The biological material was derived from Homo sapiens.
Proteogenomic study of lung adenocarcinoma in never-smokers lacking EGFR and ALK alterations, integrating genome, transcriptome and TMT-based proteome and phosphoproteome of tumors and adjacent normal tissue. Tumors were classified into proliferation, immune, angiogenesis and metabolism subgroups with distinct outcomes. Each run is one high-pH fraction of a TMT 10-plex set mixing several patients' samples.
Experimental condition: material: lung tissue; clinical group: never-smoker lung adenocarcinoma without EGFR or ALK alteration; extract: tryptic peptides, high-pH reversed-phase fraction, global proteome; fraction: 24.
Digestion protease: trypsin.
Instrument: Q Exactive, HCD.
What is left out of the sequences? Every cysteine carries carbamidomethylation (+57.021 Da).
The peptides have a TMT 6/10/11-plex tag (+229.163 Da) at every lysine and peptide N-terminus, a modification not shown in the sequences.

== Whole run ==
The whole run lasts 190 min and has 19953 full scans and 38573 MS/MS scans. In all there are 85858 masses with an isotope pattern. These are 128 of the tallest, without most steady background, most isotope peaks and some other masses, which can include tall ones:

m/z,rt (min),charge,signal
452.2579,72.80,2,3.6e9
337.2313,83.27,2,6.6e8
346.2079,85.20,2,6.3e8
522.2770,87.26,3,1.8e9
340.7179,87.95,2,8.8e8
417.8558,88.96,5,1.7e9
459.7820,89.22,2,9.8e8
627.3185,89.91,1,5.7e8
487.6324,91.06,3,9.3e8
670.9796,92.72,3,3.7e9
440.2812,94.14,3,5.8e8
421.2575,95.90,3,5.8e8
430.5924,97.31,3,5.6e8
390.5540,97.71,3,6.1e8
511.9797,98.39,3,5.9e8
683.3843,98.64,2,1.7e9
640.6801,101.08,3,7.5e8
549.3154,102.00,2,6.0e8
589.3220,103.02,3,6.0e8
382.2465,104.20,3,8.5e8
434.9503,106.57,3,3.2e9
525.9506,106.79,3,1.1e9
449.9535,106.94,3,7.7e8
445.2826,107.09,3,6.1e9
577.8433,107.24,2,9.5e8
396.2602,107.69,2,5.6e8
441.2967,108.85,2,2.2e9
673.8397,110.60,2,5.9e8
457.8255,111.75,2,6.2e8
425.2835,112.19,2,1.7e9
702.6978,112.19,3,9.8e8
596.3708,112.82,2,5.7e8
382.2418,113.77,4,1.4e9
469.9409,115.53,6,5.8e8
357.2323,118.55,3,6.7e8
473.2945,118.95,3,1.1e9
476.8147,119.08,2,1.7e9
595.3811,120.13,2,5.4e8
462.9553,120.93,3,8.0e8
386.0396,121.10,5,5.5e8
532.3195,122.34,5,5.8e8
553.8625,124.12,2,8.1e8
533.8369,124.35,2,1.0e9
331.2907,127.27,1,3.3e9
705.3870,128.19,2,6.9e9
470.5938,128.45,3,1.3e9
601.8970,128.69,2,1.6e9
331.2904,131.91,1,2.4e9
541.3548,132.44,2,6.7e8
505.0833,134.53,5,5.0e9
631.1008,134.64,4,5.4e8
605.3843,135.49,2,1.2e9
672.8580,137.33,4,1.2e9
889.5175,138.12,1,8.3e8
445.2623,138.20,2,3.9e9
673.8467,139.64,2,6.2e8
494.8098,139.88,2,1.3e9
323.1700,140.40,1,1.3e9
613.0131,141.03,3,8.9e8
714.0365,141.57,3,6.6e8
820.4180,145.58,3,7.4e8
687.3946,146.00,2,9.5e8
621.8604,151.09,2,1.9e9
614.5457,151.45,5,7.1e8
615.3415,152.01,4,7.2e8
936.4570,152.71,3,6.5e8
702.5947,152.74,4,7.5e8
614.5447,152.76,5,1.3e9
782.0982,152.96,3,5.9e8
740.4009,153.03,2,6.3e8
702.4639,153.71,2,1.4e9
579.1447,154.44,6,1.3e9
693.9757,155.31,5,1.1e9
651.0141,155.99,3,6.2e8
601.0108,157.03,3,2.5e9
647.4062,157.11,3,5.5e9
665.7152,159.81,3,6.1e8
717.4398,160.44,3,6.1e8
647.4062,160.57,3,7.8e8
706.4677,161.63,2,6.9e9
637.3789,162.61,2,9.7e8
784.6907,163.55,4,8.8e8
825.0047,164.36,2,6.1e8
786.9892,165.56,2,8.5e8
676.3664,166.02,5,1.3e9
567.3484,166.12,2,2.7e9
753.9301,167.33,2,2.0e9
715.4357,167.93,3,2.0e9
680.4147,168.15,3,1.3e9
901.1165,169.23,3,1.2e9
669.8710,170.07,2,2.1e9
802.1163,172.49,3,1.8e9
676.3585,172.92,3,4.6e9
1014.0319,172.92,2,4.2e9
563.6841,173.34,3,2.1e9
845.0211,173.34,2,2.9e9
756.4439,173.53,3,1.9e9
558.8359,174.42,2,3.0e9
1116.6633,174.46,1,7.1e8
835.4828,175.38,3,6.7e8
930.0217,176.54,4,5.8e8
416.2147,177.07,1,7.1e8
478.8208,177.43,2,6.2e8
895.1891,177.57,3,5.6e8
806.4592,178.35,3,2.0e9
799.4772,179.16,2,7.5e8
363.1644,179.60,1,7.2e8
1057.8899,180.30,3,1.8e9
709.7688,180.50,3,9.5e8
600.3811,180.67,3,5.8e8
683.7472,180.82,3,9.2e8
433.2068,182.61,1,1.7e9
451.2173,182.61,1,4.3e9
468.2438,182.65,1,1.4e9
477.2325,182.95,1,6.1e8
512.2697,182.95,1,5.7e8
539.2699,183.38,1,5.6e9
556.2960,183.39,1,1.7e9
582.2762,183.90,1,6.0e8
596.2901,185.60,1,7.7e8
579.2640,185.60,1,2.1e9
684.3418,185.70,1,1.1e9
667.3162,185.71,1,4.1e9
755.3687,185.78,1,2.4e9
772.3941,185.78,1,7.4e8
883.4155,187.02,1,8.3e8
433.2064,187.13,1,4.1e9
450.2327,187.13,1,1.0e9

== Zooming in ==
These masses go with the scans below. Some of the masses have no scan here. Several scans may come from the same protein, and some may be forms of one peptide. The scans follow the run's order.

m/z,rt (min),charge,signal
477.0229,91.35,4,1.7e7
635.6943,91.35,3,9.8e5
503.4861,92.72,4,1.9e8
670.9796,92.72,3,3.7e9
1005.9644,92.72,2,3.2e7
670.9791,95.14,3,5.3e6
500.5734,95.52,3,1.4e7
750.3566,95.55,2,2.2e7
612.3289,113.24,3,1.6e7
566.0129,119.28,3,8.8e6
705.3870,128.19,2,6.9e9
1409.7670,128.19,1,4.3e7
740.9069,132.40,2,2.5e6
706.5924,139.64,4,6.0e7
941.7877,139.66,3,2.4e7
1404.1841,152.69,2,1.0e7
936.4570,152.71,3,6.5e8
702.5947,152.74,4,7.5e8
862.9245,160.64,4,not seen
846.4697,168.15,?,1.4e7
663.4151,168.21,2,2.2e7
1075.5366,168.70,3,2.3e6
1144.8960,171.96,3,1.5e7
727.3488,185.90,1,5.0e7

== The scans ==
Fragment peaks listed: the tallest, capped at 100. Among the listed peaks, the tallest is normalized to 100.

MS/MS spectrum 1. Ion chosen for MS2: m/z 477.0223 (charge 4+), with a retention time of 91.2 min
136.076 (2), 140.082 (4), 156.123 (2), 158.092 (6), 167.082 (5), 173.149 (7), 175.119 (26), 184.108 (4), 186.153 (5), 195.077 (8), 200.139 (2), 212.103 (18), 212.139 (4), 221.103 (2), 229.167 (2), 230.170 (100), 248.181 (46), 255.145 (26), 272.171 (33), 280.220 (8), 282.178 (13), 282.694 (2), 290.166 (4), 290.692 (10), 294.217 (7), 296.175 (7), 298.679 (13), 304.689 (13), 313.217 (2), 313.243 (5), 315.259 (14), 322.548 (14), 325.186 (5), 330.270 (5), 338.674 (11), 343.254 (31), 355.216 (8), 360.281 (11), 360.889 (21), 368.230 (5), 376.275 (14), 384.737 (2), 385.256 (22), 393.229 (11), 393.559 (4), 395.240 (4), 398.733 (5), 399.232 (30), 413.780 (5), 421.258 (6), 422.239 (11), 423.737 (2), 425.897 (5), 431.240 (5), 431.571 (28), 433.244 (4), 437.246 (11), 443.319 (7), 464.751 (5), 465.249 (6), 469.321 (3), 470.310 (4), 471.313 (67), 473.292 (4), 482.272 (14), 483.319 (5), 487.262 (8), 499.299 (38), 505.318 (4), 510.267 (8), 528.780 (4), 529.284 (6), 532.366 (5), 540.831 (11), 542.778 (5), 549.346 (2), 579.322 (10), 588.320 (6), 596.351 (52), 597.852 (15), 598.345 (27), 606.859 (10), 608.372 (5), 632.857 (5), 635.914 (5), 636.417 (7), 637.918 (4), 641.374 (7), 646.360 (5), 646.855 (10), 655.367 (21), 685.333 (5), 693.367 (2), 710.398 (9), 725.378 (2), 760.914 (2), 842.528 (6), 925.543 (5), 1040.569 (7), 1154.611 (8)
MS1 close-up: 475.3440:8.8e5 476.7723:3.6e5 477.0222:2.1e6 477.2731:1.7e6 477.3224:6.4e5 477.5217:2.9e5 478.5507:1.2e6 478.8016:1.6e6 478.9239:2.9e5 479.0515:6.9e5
Best match: LQHKDDNPNLPR
P(correct): 99%
From: Albumin (ALB, P02768)
Annotated peaks: 175.12 y1, 272.17 y2, 385.26 y3, 499.30 y4, 596.35 y5, 298.68 y5²⁺, 710.40 y6, 433.24 y9³⁺, 343.25 b1, 471.31 b2, 608.37 b3, 304.69 b3²⁺, 483.32 b4²⁺, 322.55 b4³⁺, 540.83 b5²⁺, 360.89 b5³⁺, 598.35 b6²⁺, 399.23 b6³⁺, 655.37 b7²⁺, 437.25 b7³⁺, 760.91 b9²⁺, 158.09 y1-NH3, 255.15 y2-NH3, 368.23 y3-NH3, 482.27 y4-NH3, 579.32 y5-NH3, 290.17 y5-NH3²⁺, 693.37 y6-NH3, 296.18 b3-NH3²⁺, 646.36 b7-H2O²⁺, 646.86 b7-NH3²⁺, 315.26 a1, 443.32 a2, 184.11 internal NP-CO, 212.10 internal NP, 325.19 internal PNL, 422.24 internal PNLP, 473.29 internal KD, 588.32 internal KDD, 725.38 internal HKDD, 230.17 cleaved tag

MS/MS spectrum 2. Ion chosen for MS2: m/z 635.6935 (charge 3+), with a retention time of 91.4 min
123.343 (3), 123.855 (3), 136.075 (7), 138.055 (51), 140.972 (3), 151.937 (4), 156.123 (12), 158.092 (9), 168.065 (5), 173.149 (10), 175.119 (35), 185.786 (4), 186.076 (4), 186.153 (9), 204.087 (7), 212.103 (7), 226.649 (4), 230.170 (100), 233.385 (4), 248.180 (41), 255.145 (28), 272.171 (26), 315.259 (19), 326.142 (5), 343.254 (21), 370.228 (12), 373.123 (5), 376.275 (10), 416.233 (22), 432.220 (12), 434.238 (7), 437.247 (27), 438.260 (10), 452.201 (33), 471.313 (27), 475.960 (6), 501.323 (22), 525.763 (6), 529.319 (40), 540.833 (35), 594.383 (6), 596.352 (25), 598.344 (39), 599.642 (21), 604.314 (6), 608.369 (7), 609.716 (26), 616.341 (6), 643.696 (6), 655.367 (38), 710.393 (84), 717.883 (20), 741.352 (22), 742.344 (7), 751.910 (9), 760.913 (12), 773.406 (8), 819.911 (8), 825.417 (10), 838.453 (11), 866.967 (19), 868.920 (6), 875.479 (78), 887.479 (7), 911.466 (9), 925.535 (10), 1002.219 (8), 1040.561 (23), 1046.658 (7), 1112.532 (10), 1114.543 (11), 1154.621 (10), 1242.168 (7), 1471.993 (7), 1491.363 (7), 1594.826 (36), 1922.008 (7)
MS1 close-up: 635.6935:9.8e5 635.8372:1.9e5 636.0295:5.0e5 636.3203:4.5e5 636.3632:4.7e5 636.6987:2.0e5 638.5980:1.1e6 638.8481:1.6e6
Same neutral mass as scan 1, in a different charge state and at about the same time. The peaks in common include scan 1's b5²⁺, b6²⁺, b7²⁺, b9²⁺, y1, y2, y5 and y6.
Best match: LQHKDDNPNLPR
P(correct): 99%
From: Albumin (ALB, P02768)
Annotated peaks: 175.12 y1, 272.17 y2, 596.35 y5, 710.39 y6, 825.42 y7, 717.88 y10²⁺, 343.25 b1, 471.31 b2, 608.37 b3, 540.83 b5²⁺, 598.34 b6²⁺, 655.37 b7²⁺, 760.91 b9²⁺, 158.09 y1-NH3, 255.15 y2-NH3, 773.41 y11-NH3²⁺, 751.91 b9-H2O²⁺, 315.26 a1, 230.17 cleaved tag

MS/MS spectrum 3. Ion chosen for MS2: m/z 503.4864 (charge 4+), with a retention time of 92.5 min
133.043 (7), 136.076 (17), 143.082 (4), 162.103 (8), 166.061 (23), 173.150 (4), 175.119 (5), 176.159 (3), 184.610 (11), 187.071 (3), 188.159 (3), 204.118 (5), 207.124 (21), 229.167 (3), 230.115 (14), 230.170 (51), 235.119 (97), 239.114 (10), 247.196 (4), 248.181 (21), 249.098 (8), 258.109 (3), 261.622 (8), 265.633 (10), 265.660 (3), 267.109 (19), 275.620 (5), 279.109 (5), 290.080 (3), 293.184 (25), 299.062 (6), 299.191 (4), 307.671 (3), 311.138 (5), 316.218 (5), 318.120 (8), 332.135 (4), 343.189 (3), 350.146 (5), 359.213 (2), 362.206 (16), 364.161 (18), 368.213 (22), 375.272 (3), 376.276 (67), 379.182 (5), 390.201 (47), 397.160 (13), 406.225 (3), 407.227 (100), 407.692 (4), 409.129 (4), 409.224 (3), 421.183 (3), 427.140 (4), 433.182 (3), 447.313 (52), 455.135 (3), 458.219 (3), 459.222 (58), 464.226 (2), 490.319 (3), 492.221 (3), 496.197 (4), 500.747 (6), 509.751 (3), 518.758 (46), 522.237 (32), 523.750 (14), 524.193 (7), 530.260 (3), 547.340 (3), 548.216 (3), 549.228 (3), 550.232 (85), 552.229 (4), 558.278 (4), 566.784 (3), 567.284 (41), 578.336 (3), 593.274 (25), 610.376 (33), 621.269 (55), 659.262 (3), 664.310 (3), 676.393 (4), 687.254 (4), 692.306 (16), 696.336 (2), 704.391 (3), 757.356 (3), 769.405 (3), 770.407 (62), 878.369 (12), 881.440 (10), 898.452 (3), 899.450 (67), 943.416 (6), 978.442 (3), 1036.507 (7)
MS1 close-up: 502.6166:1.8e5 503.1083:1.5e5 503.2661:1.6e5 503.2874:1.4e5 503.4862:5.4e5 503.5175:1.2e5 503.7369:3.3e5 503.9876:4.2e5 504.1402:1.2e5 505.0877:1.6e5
Best match: CCAAADPHECYAK
P(correct): 99%
From: Albumin (ALB, P02768)
Annotated peaks: 376.28 y1, 447.31 y2, 610.38 y3, 770.41 y4, 899.45 y5, 1036.51 y6, 518.76 y6²⁺, 567.28 y7²⁺, 464.23 y10³⁺, 390.20 b1, 550.23 b2, 621.27 b3, 692.31 b4, 878.37 b6, 881.44 y5-H2O, 509.75 y6-H2O²⁺, 558.28 y7-H2O²⁺, 362.21 a1, 522.24 a2, 593.27 a3, 664.31 a4, 143.08 internal AA, 187.07 internal AD, 207.12 internal PH-CO, 235.12 internal PH, 239.11 internal HE-CO, 249.10 internal HE-H2O, 258.11 internal AAD, 267.11 internal HE, 290.08 internal EC, 350.15 internal DPH, 364.16 internal PHE, 409.13 internal HEC-H2O, 421.18 internal ADPH, 427.14 internal HEC, 524.19 internal PHEC, 687.25 internal PHECY, 133.04 C(cam) immonium, 136.08 Y immonium, 230.17 cleaved tag

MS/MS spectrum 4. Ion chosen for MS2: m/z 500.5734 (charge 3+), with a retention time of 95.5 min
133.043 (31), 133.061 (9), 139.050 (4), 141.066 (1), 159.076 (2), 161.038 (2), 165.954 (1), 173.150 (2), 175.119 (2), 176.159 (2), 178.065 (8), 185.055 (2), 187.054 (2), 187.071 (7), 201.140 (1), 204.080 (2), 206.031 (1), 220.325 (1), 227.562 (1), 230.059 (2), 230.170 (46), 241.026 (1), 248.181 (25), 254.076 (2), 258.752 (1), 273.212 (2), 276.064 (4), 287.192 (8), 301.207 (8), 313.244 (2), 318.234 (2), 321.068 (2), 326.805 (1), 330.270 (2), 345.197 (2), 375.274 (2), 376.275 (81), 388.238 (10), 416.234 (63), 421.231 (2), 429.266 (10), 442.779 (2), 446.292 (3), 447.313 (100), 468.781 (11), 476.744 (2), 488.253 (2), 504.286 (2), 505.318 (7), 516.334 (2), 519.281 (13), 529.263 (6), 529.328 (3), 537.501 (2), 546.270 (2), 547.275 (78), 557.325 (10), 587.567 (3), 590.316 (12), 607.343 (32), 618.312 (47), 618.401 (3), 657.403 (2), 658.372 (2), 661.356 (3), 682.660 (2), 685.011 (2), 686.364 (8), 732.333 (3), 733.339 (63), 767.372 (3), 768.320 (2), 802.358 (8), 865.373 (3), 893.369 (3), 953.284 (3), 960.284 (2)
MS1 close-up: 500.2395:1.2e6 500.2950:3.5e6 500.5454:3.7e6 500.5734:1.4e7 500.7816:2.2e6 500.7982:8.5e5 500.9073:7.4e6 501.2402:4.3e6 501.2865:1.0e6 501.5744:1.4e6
Best match: GEMADCCAK
P(correct): 99%
From: Albumin (ALB, P02768)
Annotated peaks: 376.28 y1, 447.31 y2, 607.34 y3, 767.37 y4, 287.19 b1, 416.23 b2, 547.28 b3, 618.31 b4, 733.34 b5, 893.37 b6, 590.32 y3-NH3, 865.37 y5-NH3, 529.26 b3-H2O, 388.24 a2, 519.28 a3, 159.08 internal AD-CO, 187.07 internal AD, 276.06 internal DC, 321.07 internal CC, 133.04 C(cam) immonium, 230.17 cleaved tag

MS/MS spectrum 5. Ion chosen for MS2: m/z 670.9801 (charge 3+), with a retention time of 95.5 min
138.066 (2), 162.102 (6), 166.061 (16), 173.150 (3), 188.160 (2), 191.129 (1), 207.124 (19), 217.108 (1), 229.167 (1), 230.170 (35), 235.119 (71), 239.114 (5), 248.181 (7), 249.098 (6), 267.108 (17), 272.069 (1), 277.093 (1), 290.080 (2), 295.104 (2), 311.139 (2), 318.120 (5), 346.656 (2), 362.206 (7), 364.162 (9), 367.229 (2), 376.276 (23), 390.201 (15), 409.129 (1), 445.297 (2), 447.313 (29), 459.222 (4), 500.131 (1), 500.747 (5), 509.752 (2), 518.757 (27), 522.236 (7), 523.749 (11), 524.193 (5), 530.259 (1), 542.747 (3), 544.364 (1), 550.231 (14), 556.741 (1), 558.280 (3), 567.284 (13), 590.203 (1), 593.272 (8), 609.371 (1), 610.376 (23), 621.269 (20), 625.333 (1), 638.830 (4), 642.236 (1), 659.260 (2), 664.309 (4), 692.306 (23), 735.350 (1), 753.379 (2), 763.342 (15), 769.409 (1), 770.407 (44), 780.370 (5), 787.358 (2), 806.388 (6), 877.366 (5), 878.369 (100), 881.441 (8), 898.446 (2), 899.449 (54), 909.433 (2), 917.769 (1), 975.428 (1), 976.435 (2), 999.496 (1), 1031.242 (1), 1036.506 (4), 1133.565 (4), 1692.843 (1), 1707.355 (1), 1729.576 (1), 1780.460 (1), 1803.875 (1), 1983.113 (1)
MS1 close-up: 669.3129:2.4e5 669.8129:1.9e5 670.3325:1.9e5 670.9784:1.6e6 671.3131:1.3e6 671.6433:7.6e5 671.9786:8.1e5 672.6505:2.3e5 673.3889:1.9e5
Same neutral mass as scan 3, at another charge, but 3 min later. Shared peaks include that scan's y1, y2, y3, y4, y5, y6, y6²⁺ and y7²⁺.
Best match: CCAAADPHECYAK
P(correct): 99%
From: Albumin (ALB, P02768)
Annotated peaks: 376.28 y1, 447.31 y2, 610.38 y3, 770.41 y4, 899.45 y5, 1036.51 y6, 518.76 y6²⁺, 1133.57 y7, 567.28 y7²⁺, 390.20 b1, 550.23 b2, 621.27 b3, 692.31 b4, 763.34 b5, 878.37 b6, 975.43 b7, 556.74 b8²⁺, 753.38 y4-NH3, 881.44 y5-H2O, 509.75 y6-H2O²⁺, 558.28 y7-H2O²⁺, 362.21 a1, 522.24 a2, 593.27 a3, 664.31 a4, 735.35 a5, 207.12 internal PH-CO, 235.12 internal PH, 239.11 internal HE-CO, 249.10 internal HE-H2O, 267.11 internal HE, 272.07 internal EC-H2O, 290.08 internal EC, 364.16 internal PHE, 524.19 internal PHEC, 590.20 internal HECY, 230.17 cleaved tag

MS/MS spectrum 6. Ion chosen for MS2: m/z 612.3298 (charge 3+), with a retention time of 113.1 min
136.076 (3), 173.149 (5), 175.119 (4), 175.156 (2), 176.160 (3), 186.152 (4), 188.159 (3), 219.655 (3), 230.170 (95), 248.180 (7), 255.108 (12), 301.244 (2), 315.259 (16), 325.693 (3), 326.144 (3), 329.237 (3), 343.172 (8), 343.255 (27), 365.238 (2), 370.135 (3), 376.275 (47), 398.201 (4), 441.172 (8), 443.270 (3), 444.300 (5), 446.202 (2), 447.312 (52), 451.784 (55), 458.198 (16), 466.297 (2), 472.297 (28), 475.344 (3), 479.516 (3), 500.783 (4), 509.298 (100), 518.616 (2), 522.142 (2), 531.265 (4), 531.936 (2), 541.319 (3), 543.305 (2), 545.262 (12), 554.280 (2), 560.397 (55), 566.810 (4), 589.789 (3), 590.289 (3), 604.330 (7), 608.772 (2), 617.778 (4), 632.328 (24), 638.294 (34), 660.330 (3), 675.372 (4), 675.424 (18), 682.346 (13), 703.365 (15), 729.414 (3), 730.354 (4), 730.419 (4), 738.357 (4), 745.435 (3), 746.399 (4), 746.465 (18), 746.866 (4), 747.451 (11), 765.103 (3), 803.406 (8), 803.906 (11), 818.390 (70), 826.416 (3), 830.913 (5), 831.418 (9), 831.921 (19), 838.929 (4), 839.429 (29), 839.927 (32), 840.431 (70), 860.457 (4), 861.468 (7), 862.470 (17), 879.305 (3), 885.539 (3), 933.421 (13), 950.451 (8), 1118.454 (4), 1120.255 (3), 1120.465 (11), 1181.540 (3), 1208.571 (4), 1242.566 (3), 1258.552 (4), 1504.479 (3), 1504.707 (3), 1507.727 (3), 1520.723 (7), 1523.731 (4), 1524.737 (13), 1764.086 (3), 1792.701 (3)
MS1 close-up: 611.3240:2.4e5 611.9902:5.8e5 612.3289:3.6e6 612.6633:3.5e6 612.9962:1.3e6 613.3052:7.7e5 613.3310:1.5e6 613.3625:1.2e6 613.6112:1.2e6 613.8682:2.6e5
Best match: LECADDRADLAK
P(correct): 99%
From: Albumin (ALB, P02768)
Annotated peaks: 376.28 y1, 447.31 y2, 560.40 y3, 675.42 y4, 746.47 y5, 451.78 y6²⁺, 509.30 y7²⁺, 566.81 y8²⁺, 682.35 y10²⁺, 746.87 y11²⁺, 343.26 b1, 472.30 b2, 632.33 b3, 703.37 b4, 818.39 b5, 933.42 b6, 545.26 b7²⁺, 638.29 b9²⁺, 730.35 b11²⁺, 885.54 y6-NH3, 443.27 y6-NH3²⁺, 500.78 y7-NH3²⁺, 738.36 y11-NH3²⁺, 1258.55 b9-NH3, 315.26 a1, 444.30 a2, 604.33 a3, 675.37 a4, 343.17 internal DRA, 458.20 internal ADDR, 230.17 cleaved tag

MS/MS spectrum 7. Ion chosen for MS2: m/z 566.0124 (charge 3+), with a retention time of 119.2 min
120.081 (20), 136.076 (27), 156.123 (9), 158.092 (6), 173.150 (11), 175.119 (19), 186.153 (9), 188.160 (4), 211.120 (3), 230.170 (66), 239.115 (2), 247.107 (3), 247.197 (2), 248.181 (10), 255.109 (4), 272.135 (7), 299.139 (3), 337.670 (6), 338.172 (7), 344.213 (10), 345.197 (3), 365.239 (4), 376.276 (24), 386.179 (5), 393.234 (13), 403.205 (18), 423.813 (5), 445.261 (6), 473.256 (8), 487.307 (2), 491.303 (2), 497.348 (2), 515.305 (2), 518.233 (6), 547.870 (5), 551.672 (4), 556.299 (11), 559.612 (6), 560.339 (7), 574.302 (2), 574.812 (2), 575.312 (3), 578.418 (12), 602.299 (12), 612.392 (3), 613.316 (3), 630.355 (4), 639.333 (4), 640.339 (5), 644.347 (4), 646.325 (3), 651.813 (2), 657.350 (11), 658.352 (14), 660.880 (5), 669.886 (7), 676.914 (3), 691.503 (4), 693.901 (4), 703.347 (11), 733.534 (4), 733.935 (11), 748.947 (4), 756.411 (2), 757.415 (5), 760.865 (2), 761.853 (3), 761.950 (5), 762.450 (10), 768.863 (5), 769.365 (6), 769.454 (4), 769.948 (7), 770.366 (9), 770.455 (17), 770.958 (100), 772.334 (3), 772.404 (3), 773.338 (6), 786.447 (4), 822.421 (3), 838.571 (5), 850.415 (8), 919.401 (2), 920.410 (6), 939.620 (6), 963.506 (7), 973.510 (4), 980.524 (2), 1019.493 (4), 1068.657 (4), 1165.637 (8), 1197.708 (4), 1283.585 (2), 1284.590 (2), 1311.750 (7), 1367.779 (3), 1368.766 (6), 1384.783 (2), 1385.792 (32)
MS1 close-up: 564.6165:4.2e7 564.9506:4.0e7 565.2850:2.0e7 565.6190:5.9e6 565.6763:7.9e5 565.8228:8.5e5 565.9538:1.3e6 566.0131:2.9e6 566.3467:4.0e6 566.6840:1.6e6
Best match: NEETFLKK
P(correct): 99%
From: Albumin (ALB, P02768)
Annotated peaks: 376.28 y1, 733.53 y2, 423.81 y3²⁺, 497.35 y4²⁺, 547.87 y5²⁺, 612.39 y6²⁺, 676.91 y7²⁺, 344.21 b1, 473.26 b2, 602.30 b3, 703.35 b4, 850.42 b5, 963.51 b6, 660.88 b7²⁺, 445.26 a2, 574.30 a3, 822.42 a5, 560.34 parent-NH3³⁺, 120.08 F immonium, 230.17 cleaved tag

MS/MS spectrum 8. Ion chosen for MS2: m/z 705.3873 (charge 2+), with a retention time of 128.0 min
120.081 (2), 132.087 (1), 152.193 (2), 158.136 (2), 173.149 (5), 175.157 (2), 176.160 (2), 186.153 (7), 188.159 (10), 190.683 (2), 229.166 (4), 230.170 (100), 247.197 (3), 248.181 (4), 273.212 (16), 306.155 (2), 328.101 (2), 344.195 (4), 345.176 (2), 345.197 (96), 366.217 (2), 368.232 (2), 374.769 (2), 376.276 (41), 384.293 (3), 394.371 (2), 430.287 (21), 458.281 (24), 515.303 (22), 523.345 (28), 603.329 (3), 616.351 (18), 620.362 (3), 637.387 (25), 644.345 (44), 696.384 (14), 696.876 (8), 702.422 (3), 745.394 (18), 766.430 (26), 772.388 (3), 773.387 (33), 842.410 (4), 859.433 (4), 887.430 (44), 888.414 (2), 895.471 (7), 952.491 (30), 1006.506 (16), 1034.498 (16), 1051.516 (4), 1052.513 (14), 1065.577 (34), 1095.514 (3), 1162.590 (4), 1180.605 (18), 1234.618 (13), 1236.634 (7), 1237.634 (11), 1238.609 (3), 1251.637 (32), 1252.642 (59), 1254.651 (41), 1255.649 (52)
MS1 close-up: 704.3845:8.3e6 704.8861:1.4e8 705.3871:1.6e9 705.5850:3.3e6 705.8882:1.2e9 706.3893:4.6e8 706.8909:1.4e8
Best match: DLGEENFK
P(correct): 99%
From: Albumin (ALB, P02768)
Annotated peaks: 376.28 y1, 523.35 y2, 637.39 y3, 766.43 y4, 895.47 y5, 952.49 y6, 1065.58 y7, 345.20 b1, 458.28 b2, 515.30 b3, 644.35 b4, 773.39 b5, 887.43 b6, 1034.50 b7, 620.36 y3-NH3, 430.29 a2, 616.35 a4, 745.39 a5, 859.43 a6, 1006.51 a7, 696.38 parent-H2O²⁺, 696.88 parent-NH3²⁺, 120.08 F immonium, 230.17 cleaved tag

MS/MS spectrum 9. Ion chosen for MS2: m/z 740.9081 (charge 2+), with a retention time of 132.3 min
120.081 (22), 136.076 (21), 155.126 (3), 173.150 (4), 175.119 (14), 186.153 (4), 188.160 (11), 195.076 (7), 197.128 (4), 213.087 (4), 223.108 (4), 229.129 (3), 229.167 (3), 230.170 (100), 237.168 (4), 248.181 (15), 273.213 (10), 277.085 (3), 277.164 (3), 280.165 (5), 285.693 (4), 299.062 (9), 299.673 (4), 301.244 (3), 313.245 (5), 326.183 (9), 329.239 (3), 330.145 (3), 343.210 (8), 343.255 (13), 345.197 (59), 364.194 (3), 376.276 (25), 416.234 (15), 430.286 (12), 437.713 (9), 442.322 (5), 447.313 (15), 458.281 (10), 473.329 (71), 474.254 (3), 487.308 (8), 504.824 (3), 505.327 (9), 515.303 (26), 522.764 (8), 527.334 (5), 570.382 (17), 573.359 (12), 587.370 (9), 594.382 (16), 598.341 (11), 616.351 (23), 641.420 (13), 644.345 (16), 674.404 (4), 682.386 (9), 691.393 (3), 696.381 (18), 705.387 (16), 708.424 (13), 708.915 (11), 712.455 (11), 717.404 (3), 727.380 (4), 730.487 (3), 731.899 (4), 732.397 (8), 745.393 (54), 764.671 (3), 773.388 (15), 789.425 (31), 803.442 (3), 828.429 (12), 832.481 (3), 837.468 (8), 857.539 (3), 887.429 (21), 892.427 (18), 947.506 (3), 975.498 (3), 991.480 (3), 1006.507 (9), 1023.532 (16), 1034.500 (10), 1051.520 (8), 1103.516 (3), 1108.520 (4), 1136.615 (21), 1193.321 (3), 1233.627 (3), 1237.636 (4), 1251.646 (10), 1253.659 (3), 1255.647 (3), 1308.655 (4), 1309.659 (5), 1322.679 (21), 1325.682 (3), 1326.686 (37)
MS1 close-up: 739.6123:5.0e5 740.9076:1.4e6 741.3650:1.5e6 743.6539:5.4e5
Compared with scan 8, the neutral mass is about 71.04 Da heavier. Shared peaks include scan 8's b1, b2, b3, b4, b5, b6 and b7. Moved by the same mass: that scan's y1 to 447.31 (y2 here), y2 to 594.38 (y3 here), y3 to 708.42 (y4 here), y4 to 837.47 (y5 here), y6 to 1023.53 (y7 here).
Best match: DLGEENFKA
P(correct): 99%
From: Albumin (ALB, P02768)
Annotated peaks: 447.31 y2, 594.38 y3, 708.42 y4, 837.47 y5, 1023.53 y7, 1136.62 y8, 345.20 b1, 458.28 b2, 515.30 b3, 644.35 b4, 773.39 b5, 887.43 b6, 1034.50 b7, 696.38 b8²⁺, 691.39 y4-NH3, 1006.51 y7-NH3, 430.29 a2, 487.31 a3, 616.35 a4, 745.39 a5, 731.90 parent-H2O²⁺, 732.40 parent-NH3²⁺, 120.08 F immonium, 230.17 cleaved tag

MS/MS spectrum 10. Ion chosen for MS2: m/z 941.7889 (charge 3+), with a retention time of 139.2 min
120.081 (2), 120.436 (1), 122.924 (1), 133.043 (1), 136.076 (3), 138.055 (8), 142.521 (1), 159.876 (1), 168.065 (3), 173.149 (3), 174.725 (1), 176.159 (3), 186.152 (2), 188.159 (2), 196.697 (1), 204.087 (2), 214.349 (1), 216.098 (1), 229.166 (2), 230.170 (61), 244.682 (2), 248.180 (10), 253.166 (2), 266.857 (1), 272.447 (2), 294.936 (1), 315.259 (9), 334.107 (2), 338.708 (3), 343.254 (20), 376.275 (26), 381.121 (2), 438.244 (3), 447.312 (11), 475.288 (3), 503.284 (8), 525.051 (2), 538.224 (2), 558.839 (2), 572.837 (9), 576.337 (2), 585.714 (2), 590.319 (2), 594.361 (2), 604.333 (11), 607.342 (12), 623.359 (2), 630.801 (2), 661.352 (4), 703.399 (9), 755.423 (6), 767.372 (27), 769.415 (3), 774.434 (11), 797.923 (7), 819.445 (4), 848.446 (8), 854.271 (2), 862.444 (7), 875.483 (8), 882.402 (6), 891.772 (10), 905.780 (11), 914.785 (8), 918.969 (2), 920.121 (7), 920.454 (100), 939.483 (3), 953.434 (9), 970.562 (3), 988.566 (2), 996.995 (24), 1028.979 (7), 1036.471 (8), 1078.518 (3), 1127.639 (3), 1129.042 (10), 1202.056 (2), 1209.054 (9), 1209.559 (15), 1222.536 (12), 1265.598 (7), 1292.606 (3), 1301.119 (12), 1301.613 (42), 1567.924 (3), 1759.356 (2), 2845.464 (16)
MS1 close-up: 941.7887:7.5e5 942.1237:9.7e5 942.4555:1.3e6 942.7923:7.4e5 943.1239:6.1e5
Against scan 4, the neutral mass is about 1323.65 Da heavier. The peaks in common include scan 4's y1, y2, y3 and y4.
Best match: LCTVATLRETYGEM(ox)ADCCAK
P(correct): 99%
From: Albumin (ALB, P02768)
Annotated peaks: 376.28 y1, 447.31 y2, 607.34 y3, 767.37 y4, 882.40 y5, 953.43 y6, 343.25 b1, 503.28 b2, 604.33 b3, 703.40 b4, 774.43 b5, 875.48 b6, 988.57 b7, 572.84 b8²⁺, 769.42 b11²⁺, 797.92 b12²⁺, 862.44 b13²⁺, 590.32 y3-NH3, 1036.47 y7-CH4SO, 1222.54 y9-CH4SO, 970.56 b7-H2O, 1127.64 b8-NH3, 315.26 a1, 475.29 a2, 576.34 a3, 920.45 parent-CH4SO³⁺, 334.11 internal GEM(ox), 133.04 C(cam) immonium, 136.08 Y immonium, 230.17 cleaved tag

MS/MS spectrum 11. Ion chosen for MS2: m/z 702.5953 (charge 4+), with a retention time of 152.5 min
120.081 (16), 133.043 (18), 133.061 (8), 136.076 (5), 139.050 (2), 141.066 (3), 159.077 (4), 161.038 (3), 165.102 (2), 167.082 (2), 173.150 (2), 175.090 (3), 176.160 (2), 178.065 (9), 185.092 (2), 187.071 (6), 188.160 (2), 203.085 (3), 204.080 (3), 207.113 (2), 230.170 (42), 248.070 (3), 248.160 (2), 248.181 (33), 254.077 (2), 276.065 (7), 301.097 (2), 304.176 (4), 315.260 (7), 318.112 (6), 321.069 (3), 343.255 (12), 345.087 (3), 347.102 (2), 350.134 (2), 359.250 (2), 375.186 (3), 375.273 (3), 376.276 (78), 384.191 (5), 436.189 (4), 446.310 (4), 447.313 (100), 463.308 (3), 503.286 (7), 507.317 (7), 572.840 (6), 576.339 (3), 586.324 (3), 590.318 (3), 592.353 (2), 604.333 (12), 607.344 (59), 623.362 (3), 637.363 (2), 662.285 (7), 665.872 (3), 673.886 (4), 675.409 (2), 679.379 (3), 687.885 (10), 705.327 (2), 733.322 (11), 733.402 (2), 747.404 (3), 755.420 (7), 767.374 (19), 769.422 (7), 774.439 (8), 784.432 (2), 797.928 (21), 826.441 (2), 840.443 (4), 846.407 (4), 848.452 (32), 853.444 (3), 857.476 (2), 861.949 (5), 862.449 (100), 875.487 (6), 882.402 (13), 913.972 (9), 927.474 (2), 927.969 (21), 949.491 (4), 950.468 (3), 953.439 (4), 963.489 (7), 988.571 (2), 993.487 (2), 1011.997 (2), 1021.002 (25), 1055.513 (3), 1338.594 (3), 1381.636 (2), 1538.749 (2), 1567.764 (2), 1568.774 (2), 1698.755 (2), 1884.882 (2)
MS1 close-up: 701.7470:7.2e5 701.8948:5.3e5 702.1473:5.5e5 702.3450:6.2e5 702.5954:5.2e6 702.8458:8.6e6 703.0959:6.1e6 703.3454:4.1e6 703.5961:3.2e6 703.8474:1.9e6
Against scan 10, this peptide measures about 15.99 Da lighter. Shared peaks include that scan's b12²⁺, b13²⁺, y1, y2, y3, y4, y5 and y6.
Best match: LCTVATLRETYGEMADCCAK
P(correct): 99%
From: Albumin (ALB, P02768)
Annotated peaks: 376.28 y1, 447.31 y2, 607.34 y3, 304.18 y3²⁺, 767.37 y4, 384.19 y4²⁺, 882.40 y5, 953.44 y6, 343.26 b1, 503.29 b2, 604.33 b3, 774.44 b5, 875.49 b6, 988.57 b7, 572.84 b8²⁺, 637.36 b9²⁺, 687.89 b10²⁺, 769.42 b11²⁺, 797.93 b12²⁺, 862.45 b13²⁺, 927.97 b14²⁺, 963.49 b15²⁺, 1021.00 b16²⁺, 359.25 y1-NH3, 590.32 y3-NH3, 586.32 b3-H2O, 857.48 b6-H2O, 679.38 b10-NH3²⁺, 853.44 b13-H2O²⁺, 1012.00 b16-H2O²⁺, 315.26 a1, 576.34 a3, 159.08 internal GE-CO, 175.09 internal MA-CO, 187.07 internal GE, 203.09 internal MA, 248.07 internal DC-CO, 276.07 internal DC, 318.11 internal GEM, 321.07 internal CC, 347.10 internal ADC, 350.13 internal YGE, 133.04 C(cam) immonium, 136.08 Y immonium, 230.17 cleaved tag

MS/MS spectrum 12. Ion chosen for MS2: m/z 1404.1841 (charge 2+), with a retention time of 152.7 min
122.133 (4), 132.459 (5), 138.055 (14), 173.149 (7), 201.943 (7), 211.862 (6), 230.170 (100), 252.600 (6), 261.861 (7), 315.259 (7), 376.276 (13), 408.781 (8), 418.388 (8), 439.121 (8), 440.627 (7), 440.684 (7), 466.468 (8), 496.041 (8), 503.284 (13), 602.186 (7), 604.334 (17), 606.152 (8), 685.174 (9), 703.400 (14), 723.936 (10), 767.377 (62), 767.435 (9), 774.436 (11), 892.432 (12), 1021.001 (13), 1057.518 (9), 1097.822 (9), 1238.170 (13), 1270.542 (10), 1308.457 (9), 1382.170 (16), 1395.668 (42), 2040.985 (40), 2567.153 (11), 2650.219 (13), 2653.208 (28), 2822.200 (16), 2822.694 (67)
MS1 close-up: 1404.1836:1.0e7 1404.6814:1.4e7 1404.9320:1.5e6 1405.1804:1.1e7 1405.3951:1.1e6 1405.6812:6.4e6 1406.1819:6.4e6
The same neutral mass as scan 11, in a different charge state and at about the same time. Recurring here: scan 11's b2, b3, b5, b16²⁺, y1 and y4.
Best match: LCTVATLRETYGEMADCCAK
P(correct): 90%
From: Albumin (ALB, P02768)
Annotated peaks: 376.28 y1, 767.38 y4, 1270.54 y9, 503.28 b2, 604.33 b3, 703.40 b4, 774.44 b5, 2040.99 b16, 1021.00 b16²⁺, 315.26 a1, 1395.67 parent-NH3²⁺, 230.17 cleaved tag

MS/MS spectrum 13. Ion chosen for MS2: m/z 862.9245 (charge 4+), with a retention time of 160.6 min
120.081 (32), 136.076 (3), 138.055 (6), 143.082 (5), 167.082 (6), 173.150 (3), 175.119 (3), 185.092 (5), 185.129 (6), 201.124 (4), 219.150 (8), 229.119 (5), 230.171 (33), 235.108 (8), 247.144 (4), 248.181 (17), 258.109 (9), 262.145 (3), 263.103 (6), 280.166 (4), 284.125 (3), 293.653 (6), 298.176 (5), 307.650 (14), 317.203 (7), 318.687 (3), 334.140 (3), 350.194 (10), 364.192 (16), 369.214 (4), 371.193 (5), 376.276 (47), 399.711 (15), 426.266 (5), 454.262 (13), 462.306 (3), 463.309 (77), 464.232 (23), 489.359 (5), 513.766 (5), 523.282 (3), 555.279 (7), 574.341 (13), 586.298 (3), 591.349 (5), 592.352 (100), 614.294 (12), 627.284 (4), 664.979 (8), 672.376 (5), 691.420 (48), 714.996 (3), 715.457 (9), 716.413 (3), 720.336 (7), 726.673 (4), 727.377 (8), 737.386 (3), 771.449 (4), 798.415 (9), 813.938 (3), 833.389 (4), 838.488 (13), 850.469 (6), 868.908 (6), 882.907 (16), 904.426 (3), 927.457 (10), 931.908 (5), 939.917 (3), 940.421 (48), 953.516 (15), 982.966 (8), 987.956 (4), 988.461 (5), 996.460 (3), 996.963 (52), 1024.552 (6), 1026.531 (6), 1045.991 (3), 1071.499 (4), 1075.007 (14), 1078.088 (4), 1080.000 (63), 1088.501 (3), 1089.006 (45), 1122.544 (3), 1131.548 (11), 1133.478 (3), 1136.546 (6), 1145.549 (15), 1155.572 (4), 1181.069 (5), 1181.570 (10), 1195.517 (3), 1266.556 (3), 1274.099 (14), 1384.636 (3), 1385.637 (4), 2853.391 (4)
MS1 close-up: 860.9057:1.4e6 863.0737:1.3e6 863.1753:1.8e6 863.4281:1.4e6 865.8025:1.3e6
Best match: SHCIAEVENDEM(ox)PADLPSLAADFVESK
P(correct): 99%
From: Albumin (ALB, P02768)
Annotated peaks: 376.28 y1, 463.31 y2, 592.35 y3, 691.42 y4, 838.49 y5, 953.52 y6, 1024.55 y7, 317.20 b1, 454.26 b2, 614.29 b3, 307.65 b3²⁺, 727.38 b4, 364.19 b4²⁺, 798.42 b5, 399.71 b5²⁺, 927.46 b6, 464.23 b6²⁺, 1026.53 b7, 513.77 b7²⁺, 1155.57 b8, 1384.64 b10, 574.34 y3-H2O, 426.27 a2, 586.30 a3, 143.08 internal AA, 167.08 internal PS-H2O, 185.09 internal PS, 185.13 internal IA, 201.12 internal SL, 219.15 internal FV-CO, 229.12 internal EV, 235.11 internal DF-CO, 247.14 internal FV, 258.11 internal AAD, 263.10 internal DF, 280.17 internal LPS-H2O, 284.13 internal PAD, 298.18 internal LPS, 334.14 internal ADF, 369.21 internal PSLA, 371.19 internal LAAD, 555.28 internal PSLAAD, 120.08 F immonium, 230.17 cleaved tag, 1385.64 b10+i

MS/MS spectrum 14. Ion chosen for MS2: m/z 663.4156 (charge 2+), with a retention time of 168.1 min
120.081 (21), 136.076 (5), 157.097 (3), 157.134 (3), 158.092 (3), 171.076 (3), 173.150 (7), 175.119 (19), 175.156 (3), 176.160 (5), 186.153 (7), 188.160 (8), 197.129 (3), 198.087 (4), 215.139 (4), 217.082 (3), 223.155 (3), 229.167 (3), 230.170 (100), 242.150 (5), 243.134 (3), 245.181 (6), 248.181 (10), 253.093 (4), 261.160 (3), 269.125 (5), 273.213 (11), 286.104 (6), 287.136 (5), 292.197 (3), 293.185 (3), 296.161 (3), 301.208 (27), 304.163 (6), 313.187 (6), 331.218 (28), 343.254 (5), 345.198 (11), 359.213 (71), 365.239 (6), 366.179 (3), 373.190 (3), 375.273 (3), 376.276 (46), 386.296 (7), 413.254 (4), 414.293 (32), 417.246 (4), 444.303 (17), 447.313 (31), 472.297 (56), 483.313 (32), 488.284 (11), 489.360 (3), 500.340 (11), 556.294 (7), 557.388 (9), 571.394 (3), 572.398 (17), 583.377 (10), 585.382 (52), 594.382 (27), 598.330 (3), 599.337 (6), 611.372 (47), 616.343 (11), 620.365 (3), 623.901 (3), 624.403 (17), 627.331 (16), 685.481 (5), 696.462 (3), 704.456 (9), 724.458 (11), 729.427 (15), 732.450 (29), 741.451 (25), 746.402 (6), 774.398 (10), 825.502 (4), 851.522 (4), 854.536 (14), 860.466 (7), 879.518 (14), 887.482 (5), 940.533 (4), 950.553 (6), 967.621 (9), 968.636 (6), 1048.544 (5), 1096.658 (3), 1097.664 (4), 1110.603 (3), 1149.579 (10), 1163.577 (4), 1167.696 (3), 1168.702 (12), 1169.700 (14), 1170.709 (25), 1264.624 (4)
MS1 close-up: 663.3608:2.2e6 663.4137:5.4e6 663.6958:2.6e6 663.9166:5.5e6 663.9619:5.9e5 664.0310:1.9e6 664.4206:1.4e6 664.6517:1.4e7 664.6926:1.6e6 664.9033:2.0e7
Best match: ELLFFAK
P(correct): 99%
From: Albumin (ALB, P02768)
Annotated peaks: 376.28 y1, 447.31 y2, 594.38 y3, 741.45 y4, 854.54 y5, 967.62 y6, 359.21 b1, 472.30 b2, 585.38 b3, 732.45 b4, 879.52 b5, 950.55 b6, 331.22 a1, 444.30 a2, 557.39 a3, 704.46 a4, 851.52 a5, 366.18 internal FFA, 120.08 F immonium, 230.17 cleaved tag

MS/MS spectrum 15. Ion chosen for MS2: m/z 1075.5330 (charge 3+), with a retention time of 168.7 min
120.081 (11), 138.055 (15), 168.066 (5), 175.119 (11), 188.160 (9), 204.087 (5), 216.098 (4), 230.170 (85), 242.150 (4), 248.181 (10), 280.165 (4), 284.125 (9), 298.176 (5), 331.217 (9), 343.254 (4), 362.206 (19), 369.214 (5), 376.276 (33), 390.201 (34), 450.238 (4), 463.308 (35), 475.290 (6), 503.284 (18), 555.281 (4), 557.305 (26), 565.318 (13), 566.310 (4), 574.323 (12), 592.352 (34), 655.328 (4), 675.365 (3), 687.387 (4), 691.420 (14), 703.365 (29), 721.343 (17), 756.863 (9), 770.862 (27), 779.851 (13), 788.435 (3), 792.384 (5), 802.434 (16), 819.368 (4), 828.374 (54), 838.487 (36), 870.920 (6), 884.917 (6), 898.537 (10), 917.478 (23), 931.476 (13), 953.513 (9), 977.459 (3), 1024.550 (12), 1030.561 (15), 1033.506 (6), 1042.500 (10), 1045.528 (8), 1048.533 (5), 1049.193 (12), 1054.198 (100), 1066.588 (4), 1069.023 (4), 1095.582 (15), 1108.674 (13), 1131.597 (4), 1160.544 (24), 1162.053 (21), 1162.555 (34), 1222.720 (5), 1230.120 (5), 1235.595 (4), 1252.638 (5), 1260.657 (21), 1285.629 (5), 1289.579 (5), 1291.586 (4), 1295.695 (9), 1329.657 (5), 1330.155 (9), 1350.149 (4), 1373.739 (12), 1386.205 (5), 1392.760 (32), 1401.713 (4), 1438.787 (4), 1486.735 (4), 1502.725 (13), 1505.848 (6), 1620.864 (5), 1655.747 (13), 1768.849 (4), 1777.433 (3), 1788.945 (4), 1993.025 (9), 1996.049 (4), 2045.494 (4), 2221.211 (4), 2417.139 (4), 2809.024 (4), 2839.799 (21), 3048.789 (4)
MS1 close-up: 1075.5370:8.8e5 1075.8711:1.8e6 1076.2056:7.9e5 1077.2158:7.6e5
Against scan 13, the neutral mass is about 224.09 Da lighter. Recurring here: scan 13's y1, y2, y3, y4, y5, y6 and y7. Shifted by that mass: scan 13's b3 to 390.20 (b1 here), b4 to 503.28 (b2 here), b5 to 574.32 (b3 here), b6 to 703.37 (b4 here), b7 to 802.43 (b5 here).
Best match: CIAEVENDEM(ox)PADLPSLAADFVESK
P(correct): 90%
Runners-up: CIAEVENDEMP(ox)ADLPSLAADFVESK (prob. 5%)
Positional isomers that this scan does not fully resolve.
From: Albumin (ALB, P02768)
Annotated peaks (top candidate): 376.28 y1, 463.31 y2, 592.35 y3, 691.42 y4, 838.49 y5, 953.51 y6, 1024.55 y7, 1095.58 y8, 1295.70 y10, 1392.76 y11, 1505.85 y12, 1620.86 y13, 1788.95 y15, 390.20 b1, 503.28 b2, 574.32 b3, 703.37 b4, 802.43 b5, 931.48 b6, 1045.53 b7, 1160.54 b8, 1289.58 b9, 1655.75 b13-CH4SO, 362.21 a1, 475.29 a2, 675.37 a4, 1054.20 parent-CH4SO³⁺, 280.17 internal LPS-H2O, 284.13 internal PAD, 298.18 internal LPS, 369.21 internal PSLA, 555.28 internal PSLAAD, 120.08 F immonium, 230.17 cleaved tag

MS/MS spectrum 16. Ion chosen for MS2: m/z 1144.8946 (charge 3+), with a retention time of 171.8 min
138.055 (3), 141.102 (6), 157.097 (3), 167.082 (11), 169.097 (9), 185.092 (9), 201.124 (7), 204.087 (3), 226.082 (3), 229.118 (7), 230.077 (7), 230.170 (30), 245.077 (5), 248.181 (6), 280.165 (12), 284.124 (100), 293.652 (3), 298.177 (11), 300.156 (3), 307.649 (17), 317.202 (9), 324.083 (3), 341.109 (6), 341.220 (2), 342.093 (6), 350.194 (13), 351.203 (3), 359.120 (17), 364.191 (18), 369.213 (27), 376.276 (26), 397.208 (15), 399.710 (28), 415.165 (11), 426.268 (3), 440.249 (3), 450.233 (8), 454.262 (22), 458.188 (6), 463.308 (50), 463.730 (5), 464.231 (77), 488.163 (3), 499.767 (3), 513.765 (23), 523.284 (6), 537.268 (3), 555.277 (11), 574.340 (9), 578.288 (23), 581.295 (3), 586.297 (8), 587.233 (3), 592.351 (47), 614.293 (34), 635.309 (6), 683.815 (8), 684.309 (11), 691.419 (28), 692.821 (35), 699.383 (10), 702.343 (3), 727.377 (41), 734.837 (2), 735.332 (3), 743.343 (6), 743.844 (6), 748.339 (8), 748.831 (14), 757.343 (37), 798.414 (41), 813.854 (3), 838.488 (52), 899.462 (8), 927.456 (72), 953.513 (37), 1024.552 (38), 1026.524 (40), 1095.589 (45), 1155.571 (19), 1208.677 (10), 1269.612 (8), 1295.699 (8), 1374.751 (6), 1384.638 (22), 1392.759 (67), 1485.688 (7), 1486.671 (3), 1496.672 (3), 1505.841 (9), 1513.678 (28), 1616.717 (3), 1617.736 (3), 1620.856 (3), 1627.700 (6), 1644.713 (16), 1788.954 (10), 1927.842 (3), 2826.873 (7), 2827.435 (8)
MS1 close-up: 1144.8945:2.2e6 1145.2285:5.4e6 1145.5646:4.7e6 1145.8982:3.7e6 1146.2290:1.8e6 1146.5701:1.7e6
Compared with scan 13, the neutral mass is about 16.01 Da lighter. The peaks in common include that scan's b10, y1, y2, y3, y4, y5, y6 and y7.
Best match: SHCIAEVENDEMPADLPSLAADFVESK
P(correct): 99%
From: Albumin (ALB, P02768)
Annotated peaks: 376.28 y1, 463.31 y2, 592.35 y3, 691.42 y4, 838.49 y5, 953.51 y6, 1024.55 y7, 1095.59 y8, 1208.68 y9, 1295.70 y10, 1392.76 y11, 1505.84 y12, 1620.86 y13, 1788.95 y15, 317.20 b1, 454.26 b2, 614.29 b3, 307.65 b3²⁺, 727.38 b4, 364.19 b4²⁺, 798.41 b5, 399.71 b5²⁺, 927.46 b6, 464.23 b6²⁺, 1026.52 b7, 513.77 b7²⁺, 1155.57 b8, 578.29 b8²⁺, 1269.61 b9, 635.31 b9²⁺, 1384.64 b10, 692.82 b10²⁺, 1513.68 b11, 757.34 b11²⁺, 1644.71 b12, 1927.84 b15, 1485.69 b25²⁺, 574.34 y3-H2O, 1374.75 y11-H2O, 683.82 b10-H2O²⁺, 684.31 b10-NH3²⁺, 748.34 b11-H2O²⁺, 748.83 b11-NH3²⁺, 1627.70 b12-NH3, 813.85 b12-H2O²⁺, 426.27 a2, 586.30 a3, 699.38 a4, 899.46 a6, 1616.72 a12, 141.10 internal PA-CO, 157.10 internal PS-CO, 167.08 internal PS-H2O, 169.10 internal PA, 185.09 internal PS, 201.12 internal SL, 229.12 internal EV, 230.08 internal ND, 245.08 internal DE, 280.17 internal LPS-H2O, 284.12 internal PAD, 298.18 internal LPS, 300.16 internal AEV, 341.11 internal END-H2O, 359.12 internal END, 369.21 internal PSLA, 397.21 internal PADL, 415.17 internal MPAD, 440.25 internal PSLAA, 458.19 internal VEND, 488.16 internal ENDE, 555.28 internal PSLAAD, 581.30 internal PADLPS, 230.17 cleaved tag

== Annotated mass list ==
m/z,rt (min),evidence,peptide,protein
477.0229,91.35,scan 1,LQHKDDNPNLPR,ALB
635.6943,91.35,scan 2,LQHKDDNPNLPR,ALB
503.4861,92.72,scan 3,CCAAADPHECYAK,ALB
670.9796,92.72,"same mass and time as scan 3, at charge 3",CCAAADPHECYAK,ALB
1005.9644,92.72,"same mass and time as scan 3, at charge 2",CCAAADPHECYAK,ALB
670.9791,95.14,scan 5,CCAAADPHECYAK,ALB
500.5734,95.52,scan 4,GEMADCCAK,ALB
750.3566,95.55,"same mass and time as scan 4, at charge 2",GEMADCCAK,ALB
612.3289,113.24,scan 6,LECADDRADLAK,ALB
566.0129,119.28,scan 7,NEETFLKK,ALB
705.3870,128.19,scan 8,DLGEENFK,ALB
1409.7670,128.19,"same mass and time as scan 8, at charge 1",DLGEENFK,ALB
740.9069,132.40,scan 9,DLGEENFKA,ALB
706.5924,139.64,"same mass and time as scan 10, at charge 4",LCTVATLRETYGEM(ox)ADCCAK,ALB
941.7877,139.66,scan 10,LCTVATLRETYGEM(ox)ADCCAK,ALB
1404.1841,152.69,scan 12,LCTVATLRETYGEMADCCAK,ALB
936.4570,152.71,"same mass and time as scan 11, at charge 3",LCTVATLRETYGEMADCCAK,ALB
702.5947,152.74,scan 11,LCTVATLRETYGEMADCCAK,ALB
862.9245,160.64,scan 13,SHCIAEVENDEM(ox)PADLPSLAADFVESK,ALB
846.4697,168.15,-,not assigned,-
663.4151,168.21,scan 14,ELLFFAK,ALB
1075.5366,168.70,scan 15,CIAEVENDEM(ox)PADLPSLAADFVESK (site uncertain),ALB
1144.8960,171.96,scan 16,SHCIAEVENDEMPADLPSLAADFVESK,ALB
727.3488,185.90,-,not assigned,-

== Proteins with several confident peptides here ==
- Scans 1, 2, 3, 4, 5, 6, 7, 8, 9, 10, 11, 12, 13, 14, 15 and 16: 11 peptides of Albumin (ALB, P02768). These scans cover residues 37-45, 98-117, 127-138, 154-161, 177-183, 275-286, 311-337 and 384-396 of its 609 residues.